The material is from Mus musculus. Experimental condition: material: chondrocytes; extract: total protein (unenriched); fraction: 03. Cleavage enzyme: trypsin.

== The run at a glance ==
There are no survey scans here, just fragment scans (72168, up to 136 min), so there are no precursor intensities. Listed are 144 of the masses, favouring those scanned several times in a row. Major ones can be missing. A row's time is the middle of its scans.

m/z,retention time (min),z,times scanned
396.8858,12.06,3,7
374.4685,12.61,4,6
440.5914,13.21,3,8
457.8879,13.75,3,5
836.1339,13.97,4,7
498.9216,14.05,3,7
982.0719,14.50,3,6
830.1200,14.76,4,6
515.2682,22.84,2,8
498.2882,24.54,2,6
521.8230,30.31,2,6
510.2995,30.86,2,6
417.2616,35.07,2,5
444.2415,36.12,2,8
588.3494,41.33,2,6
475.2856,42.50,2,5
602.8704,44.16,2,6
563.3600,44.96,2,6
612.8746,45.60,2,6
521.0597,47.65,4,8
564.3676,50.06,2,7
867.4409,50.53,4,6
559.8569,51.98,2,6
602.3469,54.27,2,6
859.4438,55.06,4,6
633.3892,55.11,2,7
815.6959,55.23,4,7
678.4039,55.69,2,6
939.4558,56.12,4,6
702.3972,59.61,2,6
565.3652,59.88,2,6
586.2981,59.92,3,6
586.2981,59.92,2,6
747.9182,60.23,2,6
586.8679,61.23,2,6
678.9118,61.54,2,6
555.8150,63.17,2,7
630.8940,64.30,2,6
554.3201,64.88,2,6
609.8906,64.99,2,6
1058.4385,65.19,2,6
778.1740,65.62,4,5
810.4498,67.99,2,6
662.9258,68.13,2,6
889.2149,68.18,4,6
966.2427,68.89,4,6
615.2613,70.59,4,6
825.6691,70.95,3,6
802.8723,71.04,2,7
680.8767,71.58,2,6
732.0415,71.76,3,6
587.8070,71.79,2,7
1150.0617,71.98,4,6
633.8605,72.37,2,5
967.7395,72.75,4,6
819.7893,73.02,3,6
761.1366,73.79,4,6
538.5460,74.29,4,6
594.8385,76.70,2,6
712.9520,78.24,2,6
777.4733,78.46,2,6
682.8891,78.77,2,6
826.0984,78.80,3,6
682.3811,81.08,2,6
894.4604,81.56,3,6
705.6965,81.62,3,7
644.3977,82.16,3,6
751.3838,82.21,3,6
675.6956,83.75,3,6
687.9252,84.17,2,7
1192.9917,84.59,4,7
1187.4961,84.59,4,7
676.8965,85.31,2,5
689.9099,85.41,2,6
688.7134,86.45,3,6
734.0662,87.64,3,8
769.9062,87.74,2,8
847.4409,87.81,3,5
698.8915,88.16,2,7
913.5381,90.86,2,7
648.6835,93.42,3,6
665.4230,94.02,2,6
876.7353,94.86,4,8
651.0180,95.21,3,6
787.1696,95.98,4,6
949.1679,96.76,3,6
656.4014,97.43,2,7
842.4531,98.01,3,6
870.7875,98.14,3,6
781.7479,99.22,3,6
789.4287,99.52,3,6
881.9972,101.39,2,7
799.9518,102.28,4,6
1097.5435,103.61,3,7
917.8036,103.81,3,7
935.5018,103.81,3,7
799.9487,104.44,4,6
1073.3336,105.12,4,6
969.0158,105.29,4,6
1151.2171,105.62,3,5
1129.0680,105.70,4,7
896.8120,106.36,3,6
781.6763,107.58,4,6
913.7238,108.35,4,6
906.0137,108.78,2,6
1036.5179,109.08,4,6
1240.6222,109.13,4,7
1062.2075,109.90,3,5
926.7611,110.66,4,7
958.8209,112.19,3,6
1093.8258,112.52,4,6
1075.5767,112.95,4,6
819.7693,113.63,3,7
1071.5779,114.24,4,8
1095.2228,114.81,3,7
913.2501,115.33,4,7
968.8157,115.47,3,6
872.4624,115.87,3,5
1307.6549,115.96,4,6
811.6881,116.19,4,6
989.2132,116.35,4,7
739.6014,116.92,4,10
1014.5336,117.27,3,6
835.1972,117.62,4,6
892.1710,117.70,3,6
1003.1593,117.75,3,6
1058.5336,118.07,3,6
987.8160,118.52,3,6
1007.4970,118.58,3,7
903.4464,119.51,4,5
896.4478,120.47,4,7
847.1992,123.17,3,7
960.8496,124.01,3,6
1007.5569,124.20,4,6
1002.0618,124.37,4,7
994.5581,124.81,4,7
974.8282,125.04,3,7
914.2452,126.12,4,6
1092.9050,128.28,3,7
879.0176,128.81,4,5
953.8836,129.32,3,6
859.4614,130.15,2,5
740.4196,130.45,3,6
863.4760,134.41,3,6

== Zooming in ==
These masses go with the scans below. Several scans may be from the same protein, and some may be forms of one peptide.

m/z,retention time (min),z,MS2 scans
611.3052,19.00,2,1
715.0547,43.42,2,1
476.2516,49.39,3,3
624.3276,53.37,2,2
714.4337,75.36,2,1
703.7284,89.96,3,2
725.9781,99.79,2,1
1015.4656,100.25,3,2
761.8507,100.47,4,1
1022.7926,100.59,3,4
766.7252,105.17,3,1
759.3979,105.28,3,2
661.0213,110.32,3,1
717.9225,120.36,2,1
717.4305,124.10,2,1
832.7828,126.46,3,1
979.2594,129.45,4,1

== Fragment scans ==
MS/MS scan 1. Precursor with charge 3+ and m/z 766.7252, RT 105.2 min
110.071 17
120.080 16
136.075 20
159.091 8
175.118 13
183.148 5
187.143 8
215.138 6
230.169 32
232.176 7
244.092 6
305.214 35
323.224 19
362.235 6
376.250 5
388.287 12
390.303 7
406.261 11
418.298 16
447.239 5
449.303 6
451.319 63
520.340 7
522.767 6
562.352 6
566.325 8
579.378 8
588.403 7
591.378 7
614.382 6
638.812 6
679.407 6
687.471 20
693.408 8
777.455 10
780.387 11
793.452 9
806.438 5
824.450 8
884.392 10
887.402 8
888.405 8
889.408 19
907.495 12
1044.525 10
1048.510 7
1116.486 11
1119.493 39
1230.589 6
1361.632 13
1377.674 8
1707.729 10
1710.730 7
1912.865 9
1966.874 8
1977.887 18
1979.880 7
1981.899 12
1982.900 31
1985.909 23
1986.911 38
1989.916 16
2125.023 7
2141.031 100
Fragment matches: nothing assigned
Potential peptides: unknown

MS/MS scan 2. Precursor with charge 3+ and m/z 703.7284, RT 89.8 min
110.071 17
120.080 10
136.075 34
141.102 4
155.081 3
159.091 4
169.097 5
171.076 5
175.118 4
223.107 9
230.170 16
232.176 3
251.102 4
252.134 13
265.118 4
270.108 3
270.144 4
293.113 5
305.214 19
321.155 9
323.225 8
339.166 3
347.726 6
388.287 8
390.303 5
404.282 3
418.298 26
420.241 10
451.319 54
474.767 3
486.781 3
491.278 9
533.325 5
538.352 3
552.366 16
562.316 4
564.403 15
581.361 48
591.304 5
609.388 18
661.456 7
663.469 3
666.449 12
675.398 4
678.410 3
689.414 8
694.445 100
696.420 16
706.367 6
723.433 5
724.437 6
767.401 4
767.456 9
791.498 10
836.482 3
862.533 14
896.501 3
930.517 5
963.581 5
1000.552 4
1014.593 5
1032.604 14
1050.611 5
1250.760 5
Fragment matches: 694.45 = b3, 451.32 = y1, 581.36 = b2, 136.08 = Y immonium, 418.30 = b1, 305.21 = cleaved tag, 609.39 = y3, 696.42 = y4, 552.37 = y2, 862.53 = b5, 1032.60 = b7-H2O, 252.13 = int(PAT-H2O), 666.45 = a3, 791.50 = b4, 223.11 = int(SY-CO), 767.46 = y5, 390.30 = a1, 169.10 = int(PA), 293.11 = int(YE), 963.58 = b6, 1050.61 = b7, 141.10 = int(PA-CO), 270.14 = int(PAT), 265.12 = int(YE-CO), 251.10 = int(SY), 678.41 = y4-H2O, 896.50 = y6
Potential peptides:
1. [+304.2071]-LYLPATSYEASGTK[+304.2071] (99%)
Source protein: Leucine-rich repeat-containing protein 41 (Lrrc41, Q8K1C9)

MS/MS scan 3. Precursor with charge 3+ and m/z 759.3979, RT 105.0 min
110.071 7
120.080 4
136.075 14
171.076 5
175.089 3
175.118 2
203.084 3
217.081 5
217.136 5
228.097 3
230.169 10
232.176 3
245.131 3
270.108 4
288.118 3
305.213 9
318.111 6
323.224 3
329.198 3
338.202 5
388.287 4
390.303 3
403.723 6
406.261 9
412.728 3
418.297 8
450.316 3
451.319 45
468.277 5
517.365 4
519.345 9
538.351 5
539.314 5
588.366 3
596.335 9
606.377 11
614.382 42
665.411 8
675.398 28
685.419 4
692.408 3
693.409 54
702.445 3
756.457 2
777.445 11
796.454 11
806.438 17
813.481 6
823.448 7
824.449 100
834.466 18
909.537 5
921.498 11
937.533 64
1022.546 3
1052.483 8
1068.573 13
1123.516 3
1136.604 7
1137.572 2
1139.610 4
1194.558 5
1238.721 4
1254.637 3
Fragment matches: 824.45 = b5, 937.53 = b6, 693.41 = b4, 451.32 = y1, 614.38 = y2, 675.40 = b4-H2O, 834.47 = y4, 806.44 = b5-H2O, 136.08 = Y immonium, 1068.57 = b7, 777.45 = y3, 921.50 = y5, 606.38 = b3, 796.45 = a5, 305.21 = cleaved tag, 519.35 = b2, 406.26 = b1, 665.41 = a4, 318.11 = int(MAD), 909.54 = a6, 217.08 = int(DT), 217.14 = int(MI-CO), 270.11 = int(ADT-H2O), 1139.61 = b8, 1254.64 = b9, 1022.55 = y6, 588.37 = b3-H2O, 203.08 = int(MA), 175.09 = int(MA-CO), 245.13 = int(MI), 288.12 = int(ADT), 1137.57 = y7
Potential peptides:
1. [+304.2071]-TLSSMIMADTSGYYK[+304.2071] (99%)
Source protein: Annexin A8 (Anxa8, O35640)
Looks chimeric with: [+304.2071]-YAGPEDDAAITLAFSK[+304.2071], 3+, precursor 759.75. Ions: 538.35 = y2, 539.31 = b2, 596.34 = b3, 685.42 = y3, 756.46 = y4, 1052.48 = b7, 1123.52 = b8, 1194.56 = b9

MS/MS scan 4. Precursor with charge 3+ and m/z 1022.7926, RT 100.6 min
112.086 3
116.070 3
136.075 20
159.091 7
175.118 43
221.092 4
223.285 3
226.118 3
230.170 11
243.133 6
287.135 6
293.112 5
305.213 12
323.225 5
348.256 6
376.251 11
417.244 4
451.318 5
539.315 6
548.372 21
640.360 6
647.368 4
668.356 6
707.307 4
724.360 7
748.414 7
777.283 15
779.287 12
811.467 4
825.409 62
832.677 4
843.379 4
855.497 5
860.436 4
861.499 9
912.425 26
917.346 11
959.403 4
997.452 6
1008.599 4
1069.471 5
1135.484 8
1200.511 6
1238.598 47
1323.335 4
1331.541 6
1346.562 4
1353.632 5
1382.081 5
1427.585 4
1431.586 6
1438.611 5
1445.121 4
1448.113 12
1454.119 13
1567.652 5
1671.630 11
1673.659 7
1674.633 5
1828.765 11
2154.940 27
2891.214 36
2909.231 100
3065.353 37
Fragment matches: 825.41 = y7, 1238.60 = y11, 175.12 = y1, 2154.94 = y19, 912.43 = b5, 136.08 = Y immonium, 305.21 = cleaved tag, 1828.77 = b13, 376.25 = b1, 1135.48 = y20++, 724.36 = y6, 539.32 = b2, 243.13 = int(LE), 640.36 = a3, 997.45 = y9, 668.36 = b3, 287.14 = y2-NH3, 348.26 = a1, 1353.63 = y12, 293.11 = int(YE), 417.24 = y3, 221.09 = int(YG), 112.09 = R-NH3 immonium
Potential peptides:
1. [+304.2071]-AYEEDYGSTLEEDIQGDTSGYLER + a sodium ion in place of a proton (+21.982 Da) (site open) (90%)
Source protein: Annexin A8 (Anxa8, O35640)

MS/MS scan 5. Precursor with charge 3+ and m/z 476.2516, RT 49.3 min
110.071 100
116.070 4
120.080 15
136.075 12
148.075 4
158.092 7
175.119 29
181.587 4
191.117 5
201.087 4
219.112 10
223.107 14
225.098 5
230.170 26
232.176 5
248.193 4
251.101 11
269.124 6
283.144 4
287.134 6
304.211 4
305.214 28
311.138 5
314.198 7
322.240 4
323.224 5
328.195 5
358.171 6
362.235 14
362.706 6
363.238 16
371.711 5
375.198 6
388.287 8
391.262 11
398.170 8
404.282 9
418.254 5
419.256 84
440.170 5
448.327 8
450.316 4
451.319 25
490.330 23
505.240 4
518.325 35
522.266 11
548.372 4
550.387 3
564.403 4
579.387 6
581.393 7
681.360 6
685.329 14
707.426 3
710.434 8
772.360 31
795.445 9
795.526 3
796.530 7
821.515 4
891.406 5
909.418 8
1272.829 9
Fragment matches: 110.07 = H immonium, 419.26 = b1, 518.33 = b2, 772.36 = y6, 175.12 = y1, 305.21 = cleaved tag, 490.33 = a2, 120.08 = F immonium, 685.33 = y5, 223.11 = int(SY-CO), 136.08 = Y immonium, 391.26 = a1, 251.10 = int(SY), 522.27 = y4, 219.11 = int(FA), 909.42 = y7, 398.17 = int(SYF), 158.09 = y1-NH3, 287.13 = y2-NH3, 375.20 = y3, 362.71 = b4-H2O++, 358.17 = y3-NH3, 191.12 = int(FA-CO), 371.71 = b4++, 311.14 = int(YF), 328.20 = b3++, 891.41 = y7-H2O, 225.10 = int(HS), 505.24 = y4-NH3, 283.14 = int(YF-CO), 201.09 = int(AE)
Potential peptides:
1. [+304.2071]-NVHSYFAER (99%)
Source protein: Annexin A8 (Anxa8, O35640)

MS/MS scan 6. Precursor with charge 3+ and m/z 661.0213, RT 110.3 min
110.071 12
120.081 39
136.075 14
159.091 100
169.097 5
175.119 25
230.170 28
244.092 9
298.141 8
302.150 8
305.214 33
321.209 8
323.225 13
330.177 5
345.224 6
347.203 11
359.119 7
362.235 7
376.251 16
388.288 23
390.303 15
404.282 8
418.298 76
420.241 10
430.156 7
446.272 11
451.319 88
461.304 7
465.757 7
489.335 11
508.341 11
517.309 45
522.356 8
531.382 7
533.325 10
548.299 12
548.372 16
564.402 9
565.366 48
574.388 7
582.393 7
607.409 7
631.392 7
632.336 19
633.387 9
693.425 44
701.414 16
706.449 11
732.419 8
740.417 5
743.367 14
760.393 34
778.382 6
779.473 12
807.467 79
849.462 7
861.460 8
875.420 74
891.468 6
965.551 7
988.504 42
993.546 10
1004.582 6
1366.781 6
Fragment matches: 159.09 = W immonium, 807.47 = b4, 418.30 = b1, 875.42 = y8, 565.37 = b2, 517.31 = y5, 693.43 = b3, 988.50 = y9, 120.08 = F immonium, 760.39 = y7, 305.21 = cleaved tag, 175.12 = y1, 632.34 = y6, 390.30 = a1, 743.37 = y7-NH3, 779.47 = a4, 347.20 = y3, 446.27 = y4, 993.55 = b5, 244.09 = int(DQ), 430.16 = int(DQDA), 965.55 = a5, 359.12 = int(DQD), 330.18 = y3-NH3
Potential peptides:
1. [+304.2071]-LFQNWLDQDAVTAR (99%)
Source protein: Leucine-rich repeat-containing protein 41 (Lrrc41, Q8K1C9)

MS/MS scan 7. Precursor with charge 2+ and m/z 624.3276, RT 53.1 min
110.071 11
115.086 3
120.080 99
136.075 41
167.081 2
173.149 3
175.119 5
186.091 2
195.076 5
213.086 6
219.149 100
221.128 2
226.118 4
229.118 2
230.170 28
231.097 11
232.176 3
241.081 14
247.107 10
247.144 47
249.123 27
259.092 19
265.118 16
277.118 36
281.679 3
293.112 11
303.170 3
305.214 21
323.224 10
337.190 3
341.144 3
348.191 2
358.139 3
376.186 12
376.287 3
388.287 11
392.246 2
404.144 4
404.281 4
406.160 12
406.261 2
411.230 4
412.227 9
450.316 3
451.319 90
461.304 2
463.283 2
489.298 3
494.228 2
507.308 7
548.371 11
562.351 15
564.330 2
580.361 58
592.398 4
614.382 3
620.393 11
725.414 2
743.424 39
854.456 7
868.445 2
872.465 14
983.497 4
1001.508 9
Fragment matches: 219.15 = a2, 120.08 = F immonium, 451.32 = y1, 580.36 = y2, 247.14 = b2, 136.08 = Y immonium, 743.42 = y3, 277.12 = int(FE), 249.12 = int(FE-CO), 305.21 = cleaved tag, 259.09 = int(EE), 265.12 = int(EY-CO), 562.35 = y2-H2O, 241.08 = int(EE-H2O), 872.47 = y4, 406.16 = int(FEE), 376.19 = b3, 231.10 = int(EE-CO), 293.11 = int(EY), 1001.51 = y5, 854.46 = y4-H2O, 983.50 = y5-H2O, 348.19 = a3, 725.41 = y3-H2O
Potential peptides:
1. VFEEYEK[+304.2071] (98%)
Source protein: Annexin A8 (Anxa8, O35640)

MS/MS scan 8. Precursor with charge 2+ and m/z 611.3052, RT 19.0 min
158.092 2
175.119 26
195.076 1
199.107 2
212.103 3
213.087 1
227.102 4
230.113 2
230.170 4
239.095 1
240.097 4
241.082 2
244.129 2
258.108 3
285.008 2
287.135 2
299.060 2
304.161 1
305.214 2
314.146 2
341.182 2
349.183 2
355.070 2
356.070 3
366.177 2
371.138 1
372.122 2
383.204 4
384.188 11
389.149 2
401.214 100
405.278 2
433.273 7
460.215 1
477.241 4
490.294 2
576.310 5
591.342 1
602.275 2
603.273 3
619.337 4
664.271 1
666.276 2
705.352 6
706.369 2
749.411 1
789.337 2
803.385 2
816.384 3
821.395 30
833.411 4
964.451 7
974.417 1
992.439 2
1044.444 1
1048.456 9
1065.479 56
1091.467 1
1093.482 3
Fragment matches: 401.21 = y3, 821.40 = b5, 175.12 = y1, 384.19 = y3-NH3, 433.27 = b1, 227.10 = int(PE), 619.34 = b3, 383.20 = y3-H2O, 603.27 = y5, 706.37 = b4, 789.34 = y7, 158.09 = y1-NH3, 305.21 = cleaved tag, 405.28 = a1, 490.29 = b2, 199.11 = int(PE-CO), 287.14 = y2-NH3, 803.39 = b5-H2O, 591.34 = a3, 304.16 = y2, 213.09 = int(DP)
Potential peptides:
1. [+304.2071]-QGESDPER (99%)
Source protein: Cullin-3 (Cul3, Q9JLV5)

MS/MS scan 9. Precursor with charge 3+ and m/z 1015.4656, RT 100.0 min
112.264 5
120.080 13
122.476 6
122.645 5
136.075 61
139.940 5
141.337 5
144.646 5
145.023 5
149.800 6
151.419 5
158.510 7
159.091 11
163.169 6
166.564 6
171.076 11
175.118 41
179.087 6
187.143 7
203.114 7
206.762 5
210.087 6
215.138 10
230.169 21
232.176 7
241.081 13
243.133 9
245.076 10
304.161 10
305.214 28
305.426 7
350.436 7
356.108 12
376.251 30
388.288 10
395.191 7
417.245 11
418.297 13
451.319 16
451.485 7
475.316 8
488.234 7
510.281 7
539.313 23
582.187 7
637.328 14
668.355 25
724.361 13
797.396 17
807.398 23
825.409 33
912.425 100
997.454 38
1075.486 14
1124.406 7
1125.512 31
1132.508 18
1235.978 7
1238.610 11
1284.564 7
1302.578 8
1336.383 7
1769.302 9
Against scan 4, this peptide measures about 21.98 Da lighter. The peaks in common include that scan's b2, b3, b5, y1, y3, y6, y7 and y9.
Fragment matches: 912.43 = b5, 136.08 = Y immonium, 175.12 = y1, 997.45 = y9, 825.41 = y7, 1125.51 = y10, 376.25 = b1, 305.21 = cleaved tag, 668.36 = b3, 539.31 = b2, 807.40 = y7-H2O, 1132.51 = b7, 797.40 = b4, 637.33 = y5, 1075.49 = b6, 724.36 = y6, 417.25 = y3, 304.16 = y2, 245.08 = int(ED), 215.14 = int(TL), 243.13 = int(LE), 1302.58 = b9-H2O, 187.14 = int(TL-CO)
Potential peptides:
1. [+304.2071]-AYEEDYGSTLEEDIQGDTSGYLER (99%)
Source protein: Annexin A8 (Anxa8, O35640)

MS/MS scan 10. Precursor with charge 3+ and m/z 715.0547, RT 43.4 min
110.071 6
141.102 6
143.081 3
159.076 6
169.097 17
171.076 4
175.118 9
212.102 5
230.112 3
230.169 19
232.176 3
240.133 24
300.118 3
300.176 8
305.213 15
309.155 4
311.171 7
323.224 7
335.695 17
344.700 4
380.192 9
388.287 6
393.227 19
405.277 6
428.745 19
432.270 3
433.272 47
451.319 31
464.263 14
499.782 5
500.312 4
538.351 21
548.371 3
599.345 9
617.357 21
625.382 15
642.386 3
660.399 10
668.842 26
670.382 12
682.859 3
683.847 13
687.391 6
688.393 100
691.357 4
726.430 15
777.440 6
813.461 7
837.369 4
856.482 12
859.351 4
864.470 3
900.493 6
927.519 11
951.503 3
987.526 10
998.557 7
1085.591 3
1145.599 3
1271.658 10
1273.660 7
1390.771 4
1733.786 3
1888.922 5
Fragment matches: 688.39 = b4, 433.27 = b1, 451.32 = y1, 240.13 = int(APA), 538.35 = y2, 617.36 = b3, 169.10 = int(AP), 726.43 = y4, 305.21 = cleaved tag, 625.38 = y3, 856.48 = b6, 670.38 = b4-H2O, 927.52 = b7, 660.40 = a4, 987.53 = y7, 599.35 = b3-H2O, 311.17 = int(APAA), 813.46 = y5, 998.56 = b8, 405.28 = a1, 900.49 = y6, 141.10 = int(AP-CO), 159.08 = int(SA), 212.10 = int(AAS-H2O), 230.11 = int(AAS), 1145.60 = y9, 1085.59 = b9, 143.08 = int(AA)
Potential peptides:
1. [+304.2071]-QPSAPAAASASSSTSSK[+304.2071] (99%)
Source protein: Leucine-rich repeat-containing protein 41 (Lrrc41, Q8K1C9)

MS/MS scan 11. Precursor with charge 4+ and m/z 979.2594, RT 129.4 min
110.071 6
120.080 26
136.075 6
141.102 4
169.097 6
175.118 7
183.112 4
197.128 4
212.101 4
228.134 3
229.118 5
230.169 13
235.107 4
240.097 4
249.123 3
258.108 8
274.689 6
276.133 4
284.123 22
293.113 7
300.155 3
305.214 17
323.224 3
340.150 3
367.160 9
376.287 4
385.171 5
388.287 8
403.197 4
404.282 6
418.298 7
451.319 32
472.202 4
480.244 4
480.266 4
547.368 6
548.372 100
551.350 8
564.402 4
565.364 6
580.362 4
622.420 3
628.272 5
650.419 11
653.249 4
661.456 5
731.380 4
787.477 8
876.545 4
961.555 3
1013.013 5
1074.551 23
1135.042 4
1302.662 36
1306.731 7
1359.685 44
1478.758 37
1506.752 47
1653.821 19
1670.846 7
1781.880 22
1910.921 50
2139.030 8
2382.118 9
Fragment matches: 548.37 = y2, 1910.92 = b14, 1506.75 = b11, 1359.69 = b10, 1478.76 = a11, 1302.66 = b9, 451.32 = y1, 120.08 = F immonium, 1074.55 = b7, 284.12 = int(PAD), 1781.88 = b13, 1653.82 = b12, 305.21 = cleaved tag, 650.42 = b3, 2382.12 = b18, 2139.03 = b16, 551.35 = b2, 258.11 = int(QE), 787.48 = b4, 1306.73 = y10, 110.07 = H immonium, 274.69 = y2++, 404.28 = b1, 169.10 = int(PA), 661.46 = y3, 229.12 = int(DL), 141.10 = int(PA-CO), 472.20 = int(IDEN), 876.55 = y6, 480.27 = b6++, 240.10 = int(QE-H2O), 276.13 = int(FQ), 376.29 = a1, 622.42 = a3, 228.13 = int(NI)
Potential peptides:
1. [+304.2071]-VFVHGDDLDGFFQEIDENILPADFGGTLPK[+304.2071] (99%)
Source protein: Retinaldehyde-binding protein 1 (Rlbp1, Q9Z275)

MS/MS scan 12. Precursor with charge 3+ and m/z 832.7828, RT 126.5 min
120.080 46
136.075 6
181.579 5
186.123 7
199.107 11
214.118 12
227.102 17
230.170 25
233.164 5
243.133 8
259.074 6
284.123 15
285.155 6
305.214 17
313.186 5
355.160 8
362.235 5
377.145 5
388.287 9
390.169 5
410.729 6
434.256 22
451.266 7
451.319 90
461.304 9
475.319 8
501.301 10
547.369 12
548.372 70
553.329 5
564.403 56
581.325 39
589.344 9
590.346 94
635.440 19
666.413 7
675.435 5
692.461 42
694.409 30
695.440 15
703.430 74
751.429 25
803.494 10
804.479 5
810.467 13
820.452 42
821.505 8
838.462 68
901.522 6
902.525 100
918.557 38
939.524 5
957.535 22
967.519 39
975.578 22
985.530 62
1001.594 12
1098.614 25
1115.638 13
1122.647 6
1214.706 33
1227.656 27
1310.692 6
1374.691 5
Fragment matches: 451.32 = y1, 838.46 = b5, 985.53 = b6, 564.40 = y2, 120.08 = F immonium, 692.46 = y4, 820.45 = b5-H2O, 581.33 = b2, 967.52 = b6-H2O, 918.56 = y6, 694.41 = b3, 1227.66 = b8, 1098.61 = b7, 751.43 = b4, 957.54 = a6, 975.58 = y7, 434.26 = b1, 635.44 = y3, 227.10 = int(PE), 305.21 = cleaved tag, 284.12 = int(GPE), 810.47 = a5, 199.11 = int(PE-CO), 803.49 = y5-H2O, 821.51 = y5, 243.13 = int(LE), 355.16 = int(PEGA), 666.41 = a3, 451.27 = y6-NH3++, 1310.69 = b9-CH4SO, 1122.65 = y8, 901.52 = y6-NH3, 390.17 = int(LEM[+15.9949]), 553.33 = a2, 675.44 = y4-NH3, 804.48 = y5-NH3, 1374.69 = b9
Potential peptides:
1. [+304.2071]-EFIGSFLEM[+15.9949]FGPEGALK[+304.2071] (99%)
Source protein: Choline-phosphate cytidylyltransferase A (Pcyt1a, P49586)

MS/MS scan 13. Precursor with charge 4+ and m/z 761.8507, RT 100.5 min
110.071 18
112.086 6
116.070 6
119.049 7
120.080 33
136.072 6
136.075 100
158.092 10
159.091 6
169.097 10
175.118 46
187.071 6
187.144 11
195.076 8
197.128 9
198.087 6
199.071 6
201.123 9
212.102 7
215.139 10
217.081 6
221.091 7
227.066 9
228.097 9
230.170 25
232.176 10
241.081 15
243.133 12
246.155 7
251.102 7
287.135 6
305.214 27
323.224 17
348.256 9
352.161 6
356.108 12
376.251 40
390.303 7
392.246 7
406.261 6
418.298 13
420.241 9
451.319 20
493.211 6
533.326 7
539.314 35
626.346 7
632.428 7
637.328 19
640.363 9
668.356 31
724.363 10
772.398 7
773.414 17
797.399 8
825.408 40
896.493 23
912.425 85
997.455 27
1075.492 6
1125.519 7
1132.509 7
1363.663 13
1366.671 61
Same neutral mass as scan 9, at another charge. Shared peaks include scan 9's b6, b7, y1, y5, y6, y7, y9 and y10.
Fragment matches: 136.08 = Y immonium, 912.43 = b5, 175.12 = y1, 825.41 = y7, 376.25 = b1, 539.31 = b2, 668.36 = b3, 997.46 = y9, 305.21 = cleaved tag, 637.33 = y5, 243.13 = int(LE), 187.14 = int(TL-CO), 158.09 = y1-NH3, 724.36 = y6, 215.14 = int(TL), 197.13 = int(TL-H2O), 640.36 = a3, 348.26 = a1, 797.40 = b4, 1132.51 = b7, 1125.52 = y10, 221.09 = int(YG), 199.07 = int(DT-H2O), 217.08 = int(DT), 112.09 = R-NH3 immonium, 1075.49 = b6, 287.14 = y2-NH3
Potential peptides:
1. [+304.2071]-AYEEDYGSTLEEDIQGDTSGYLER (99%)
Source protein: Annexin A8 (Anxa8, O35640)

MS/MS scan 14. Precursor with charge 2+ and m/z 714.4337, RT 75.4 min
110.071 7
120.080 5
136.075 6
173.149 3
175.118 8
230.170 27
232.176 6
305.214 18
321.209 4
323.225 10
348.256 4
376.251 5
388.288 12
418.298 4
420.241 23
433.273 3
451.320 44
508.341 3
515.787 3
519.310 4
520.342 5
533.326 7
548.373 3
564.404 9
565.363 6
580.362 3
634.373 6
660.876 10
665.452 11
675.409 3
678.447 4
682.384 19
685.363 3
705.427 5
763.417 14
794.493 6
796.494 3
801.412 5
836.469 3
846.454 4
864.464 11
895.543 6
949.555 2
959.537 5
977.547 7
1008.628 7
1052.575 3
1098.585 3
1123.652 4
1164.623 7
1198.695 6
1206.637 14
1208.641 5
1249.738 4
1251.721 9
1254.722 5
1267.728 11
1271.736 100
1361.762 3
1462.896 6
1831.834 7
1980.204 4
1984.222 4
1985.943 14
Fragment matches: 451.32 = y1, 420.24 = b1, 305.21 = cleaved tag, 763.42 = b4, 864.46 = b5, 665.45 = y3, 564.40 = y2, 533.33 = b2, 977.55 = b6, 1008.63 = y6, 634.37 = b3, 895.54 = y5, 794.49 = y4, 959.54 = b6-H2O, 705.43 = prec-H2O++, 846.45 = b5-H2O, 836.47 = a5, 949.56 = a6
Potential peptides:
1. [+304.2071]-DLTETLK[+304.2071] (99%)
Source protein: Annexin A8 (Anxa8, O35640)

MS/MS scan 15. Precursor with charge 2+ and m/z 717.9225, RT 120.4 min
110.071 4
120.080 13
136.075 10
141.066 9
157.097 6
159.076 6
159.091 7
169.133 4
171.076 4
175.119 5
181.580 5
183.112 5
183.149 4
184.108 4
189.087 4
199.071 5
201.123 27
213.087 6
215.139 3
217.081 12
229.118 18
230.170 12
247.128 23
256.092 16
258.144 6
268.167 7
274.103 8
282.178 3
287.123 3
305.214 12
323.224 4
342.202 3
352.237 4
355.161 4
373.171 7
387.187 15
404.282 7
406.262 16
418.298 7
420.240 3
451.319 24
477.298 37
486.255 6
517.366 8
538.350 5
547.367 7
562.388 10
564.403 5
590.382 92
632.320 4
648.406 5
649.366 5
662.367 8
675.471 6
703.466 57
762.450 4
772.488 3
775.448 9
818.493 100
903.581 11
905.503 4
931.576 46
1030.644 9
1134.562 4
Fragment matches: 818.49 = b5, 590.38 = b3, 703.47 = b4, 931.58 = b6, 477.30 = b2, 247.13 = y2, 229.12 = y2-H2O, 256.09 = int(GTD-H2O), 406.26 = b1, 387.19 = y4-H2O, 217.08 = int(TD), 305.21 = cleaved tag, 903.58 = a6, 562.39 = a3, 1030.64 = b7, 141.07 = int(GT-H2O), 274.10 = int(GTD), 373.17 = int(VGTD), 675.47 = a4, 258.14 = int(VGT), 486.26 = y5-H2O, 159.08 = int(GT), 157.10 = int(VG), 199.07 = int(TD-H2O), 189.09 = int(TD-CO), 342.20 = int(LLN[+0.9840])
Potential peptides:
1. [+304.2071]-TALLN[+0.9840]LVGTDL (99%)
Source protein: Annexin A8 (Anxa8, O35640)

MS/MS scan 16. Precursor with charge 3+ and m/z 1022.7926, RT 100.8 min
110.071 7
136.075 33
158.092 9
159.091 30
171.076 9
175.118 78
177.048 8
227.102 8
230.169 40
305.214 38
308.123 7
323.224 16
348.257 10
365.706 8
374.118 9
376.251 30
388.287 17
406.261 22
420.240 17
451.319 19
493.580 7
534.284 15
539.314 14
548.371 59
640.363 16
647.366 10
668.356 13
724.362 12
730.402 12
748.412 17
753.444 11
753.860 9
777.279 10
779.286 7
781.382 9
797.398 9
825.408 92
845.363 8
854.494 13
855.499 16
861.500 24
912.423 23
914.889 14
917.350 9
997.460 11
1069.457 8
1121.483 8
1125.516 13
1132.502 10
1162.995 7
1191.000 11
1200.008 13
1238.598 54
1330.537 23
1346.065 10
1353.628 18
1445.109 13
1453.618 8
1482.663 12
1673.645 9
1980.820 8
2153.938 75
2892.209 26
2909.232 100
The same precursor as scan 4 and at about the same time. Recurring here: scan 4's b3, b5, y1, y6, y7, y9, y11 and y12.
Fragment matches: 825.41 = y7, 175.12 = y1, 1238.60 = y11, 305.21 = cleaved tag, 136.08 = Y immonium, 376.25 = b1, 912.42 = b5, 1353.63 = y12, 640.36 = a3, 539.31 = b2, 1125.52 = y10, 668.36 = b3, 1200.01 = y21++, 724.36 = y6, 1482.66 = y13, 997.46 = y9, 1191.00 = y21-H2O++, 348.26 = a1, 1346.07 = y23++, 1132.50 = b7, 158.09 = y1-NH3, 374.12 = int(EED), 797.40 = b4, 1069.46 = y19-NH3++, 308.12 = int(YGS)
Potential peptides:
1. [+304.2071]-AYEEDYGSTLEEDIQGDTSGYLER + a sodium ion in place of a proton (+21.982 Da) (site open) (90%)
Source protein: Annexin A8 (Anxa8, O35640)

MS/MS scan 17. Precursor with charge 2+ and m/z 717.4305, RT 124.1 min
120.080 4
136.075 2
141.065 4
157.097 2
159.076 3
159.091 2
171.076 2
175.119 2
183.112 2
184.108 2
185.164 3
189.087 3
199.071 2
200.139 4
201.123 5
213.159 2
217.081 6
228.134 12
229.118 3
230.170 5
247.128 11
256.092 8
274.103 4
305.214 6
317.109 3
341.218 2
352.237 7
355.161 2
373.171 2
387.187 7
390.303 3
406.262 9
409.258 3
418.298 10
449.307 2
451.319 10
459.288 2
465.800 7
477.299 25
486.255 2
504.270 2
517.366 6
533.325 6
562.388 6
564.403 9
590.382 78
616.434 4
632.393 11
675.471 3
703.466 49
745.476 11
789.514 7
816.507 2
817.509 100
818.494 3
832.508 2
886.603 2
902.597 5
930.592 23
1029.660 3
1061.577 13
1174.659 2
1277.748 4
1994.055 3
Against scan 15, this peptide measures about 0.98 Da lighter. Recurring here: scan 15's b1, b2, b3, b4 and y2. Moved by the same mass: that scan's b5 to 817.51, b6 to 930.59, b7 to 1029.66.
Fragment matches: 817.51 = b5, 590.38 = b3, 703.47 = b4, 477.30 = b2, 930.59 = b6, 228.13 = int(LN), 247.13 = y2, 406.26 = b1, 256.09 = int(GTD-H2O), 789.51 = a5, 387.19 = y4-H2O, 305.21 = cleaved tag, 217.08 = int(TD), 562.39 = a3, 902.60 = a6, 200.14 = int(LN-CO), 141.07 = int(GT-H2O), 274.10 = int(GTD), 1029.66 = b7, 185.16 = int(LV-CO), 229.12 = y2-H2O, 675.47 = a4, 159.08 = int(GT), 189.09 = int(TD-CO), 199.07 = int(TD-H2O), 449.31 = a2, 373.17 = int(VGTD), 341.22 = int(LLN), 459.29 = b2-H2O, 157.10 = int(VG), 213.16 = int(LV), 486.26 = y5-H2O, 504.27 = y5
Potential peptides:
1. [+304.2071]-TALLNLVGTDL (99%)
Source protein: Annexin A8 (Anxa8, O35640)

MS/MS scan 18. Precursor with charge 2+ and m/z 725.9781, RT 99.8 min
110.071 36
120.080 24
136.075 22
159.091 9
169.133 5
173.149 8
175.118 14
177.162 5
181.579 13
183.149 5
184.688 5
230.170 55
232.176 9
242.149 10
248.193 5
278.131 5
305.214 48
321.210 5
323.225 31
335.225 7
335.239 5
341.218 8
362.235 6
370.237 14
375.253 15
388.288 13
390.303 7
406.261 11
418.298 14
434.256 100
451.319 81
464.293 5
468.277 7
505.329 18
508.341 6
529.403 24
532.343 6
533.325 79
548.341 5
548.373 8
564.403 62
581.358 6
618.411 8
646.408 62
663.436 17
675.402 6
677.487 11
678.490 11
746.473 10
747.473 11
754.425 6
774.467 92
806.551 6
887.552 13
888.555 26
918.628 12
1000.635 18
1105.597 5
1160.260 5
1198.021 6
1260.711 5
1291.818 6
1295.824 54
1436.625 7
Fragment matches: 434.26 = b1, 774.47 = b4, 451.32 = y1, 533.33 = b2, 564.40 = y2, 646.41 = b3, 305.21 = cleaved tag, 1000.64 = b6, 505.33 = a2, 887.55 = b5, 918.63 = y5, 677.49 = y3, 406.26 = a1, 242.15 = int(IQ), 746.47 = a4, 618.41 = a3, 341.22 = int(VIQ)
Potential peptides:
1. [+304.2071]-EVIQLIK[+304.2071] (50%)
2. [+304.2071]-EVLQLLK[+304.2071] (10%)
3. [+304.2071]-EVLQILK[+304.2071] (10%)
4. [+304.2071]-EVIQILK[+304.2071] (10%)
Mass alone cannot separate the I and L versions.
Source protein: Nonsense-mediated mRNA decay factor SMG5 (Smg5, Q6ZPY2) (or a close relative), if the peptide is right

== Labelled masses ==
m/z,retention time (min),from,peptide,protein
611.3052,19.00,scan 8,[+304.2071]-QGESDPER,Cul3
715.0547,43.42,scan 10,[+304.2071]-QPSAPAAASASSSTSSK[+304.2071],Lrrc41
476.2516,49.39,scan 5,[+304.2071]-NVHSYFAER,Anxa8
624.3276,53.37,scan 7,VFEEYEK[+304.2071],Anxa8
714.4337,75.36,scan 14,[+304.2071]-DLTETLK[+304.2071],Anxa8
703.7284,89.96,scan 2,[+304.2071]-LYLPATSYEASGTK[+304.2071],Lrrc41
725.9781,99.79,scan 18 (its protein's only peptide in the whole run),[+304.2071]-EVIQLIK[+304.2071] (uncertain),"Smg5 (or a close relative), if the peptide is right (rests on one peptide)"
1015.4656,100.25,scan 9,[+304.2071]-AYEEDYGSTLEEDIQGDTSGYLER,Anxa8
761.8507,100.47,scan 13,[+304.2071]-AYEEDYGSTLEEDIQGDTSGYLER,Anxa8
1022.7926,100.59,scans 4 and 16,[+304.2071]-AYEEDYGSTLEEDIQGDTSGYLER with a sodium ion in place of a proton (+21.982 Da) (unlocalised),Anxa8
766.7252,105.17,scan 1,not assigned,-
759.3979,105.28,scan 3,[+304.2071]-TLSSMIMADTSGYYK[+304.2071],Anxa8
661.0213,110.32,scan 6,[+304.2071]-LFQNWLDQDAVTAR,Lrrc41
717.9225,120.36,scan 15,[+304.2071]-TALLN[+0.9840]LVGTDL,Anxa8
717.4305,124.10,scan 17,[+304.2071]-TALLNLVGTDL,Anxa8
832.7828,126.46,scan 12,[+304.2071]-EFIGSFLEM[+15.9949]FGPEGALK[+304.2071],Pcyt1a
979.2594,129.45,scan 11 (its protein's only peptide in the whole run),[+304.2071]-VFVHGDDLDGFFQEIDENILPADFGGTLPK[+304.2071],Rlbp1 (rests on one peptide)

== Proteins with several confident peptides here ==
- Scans 2, 6 and 10: 3 peptides of Leucine-rich repeat-containing protein 41 (Lrrc41, Q8K1C9). These scans cover residues 340-370 and 764-777 of its 807 residues.
- Scans 3, 4, 5, 7, 9, 13, 14, 15, 16 and 17: 6 peptides of Annexin A8 (Anxa8, O35640). These scans cover residues 70-76, 134-157, 216-222, 253-261 and 302-327 of its 327 residues.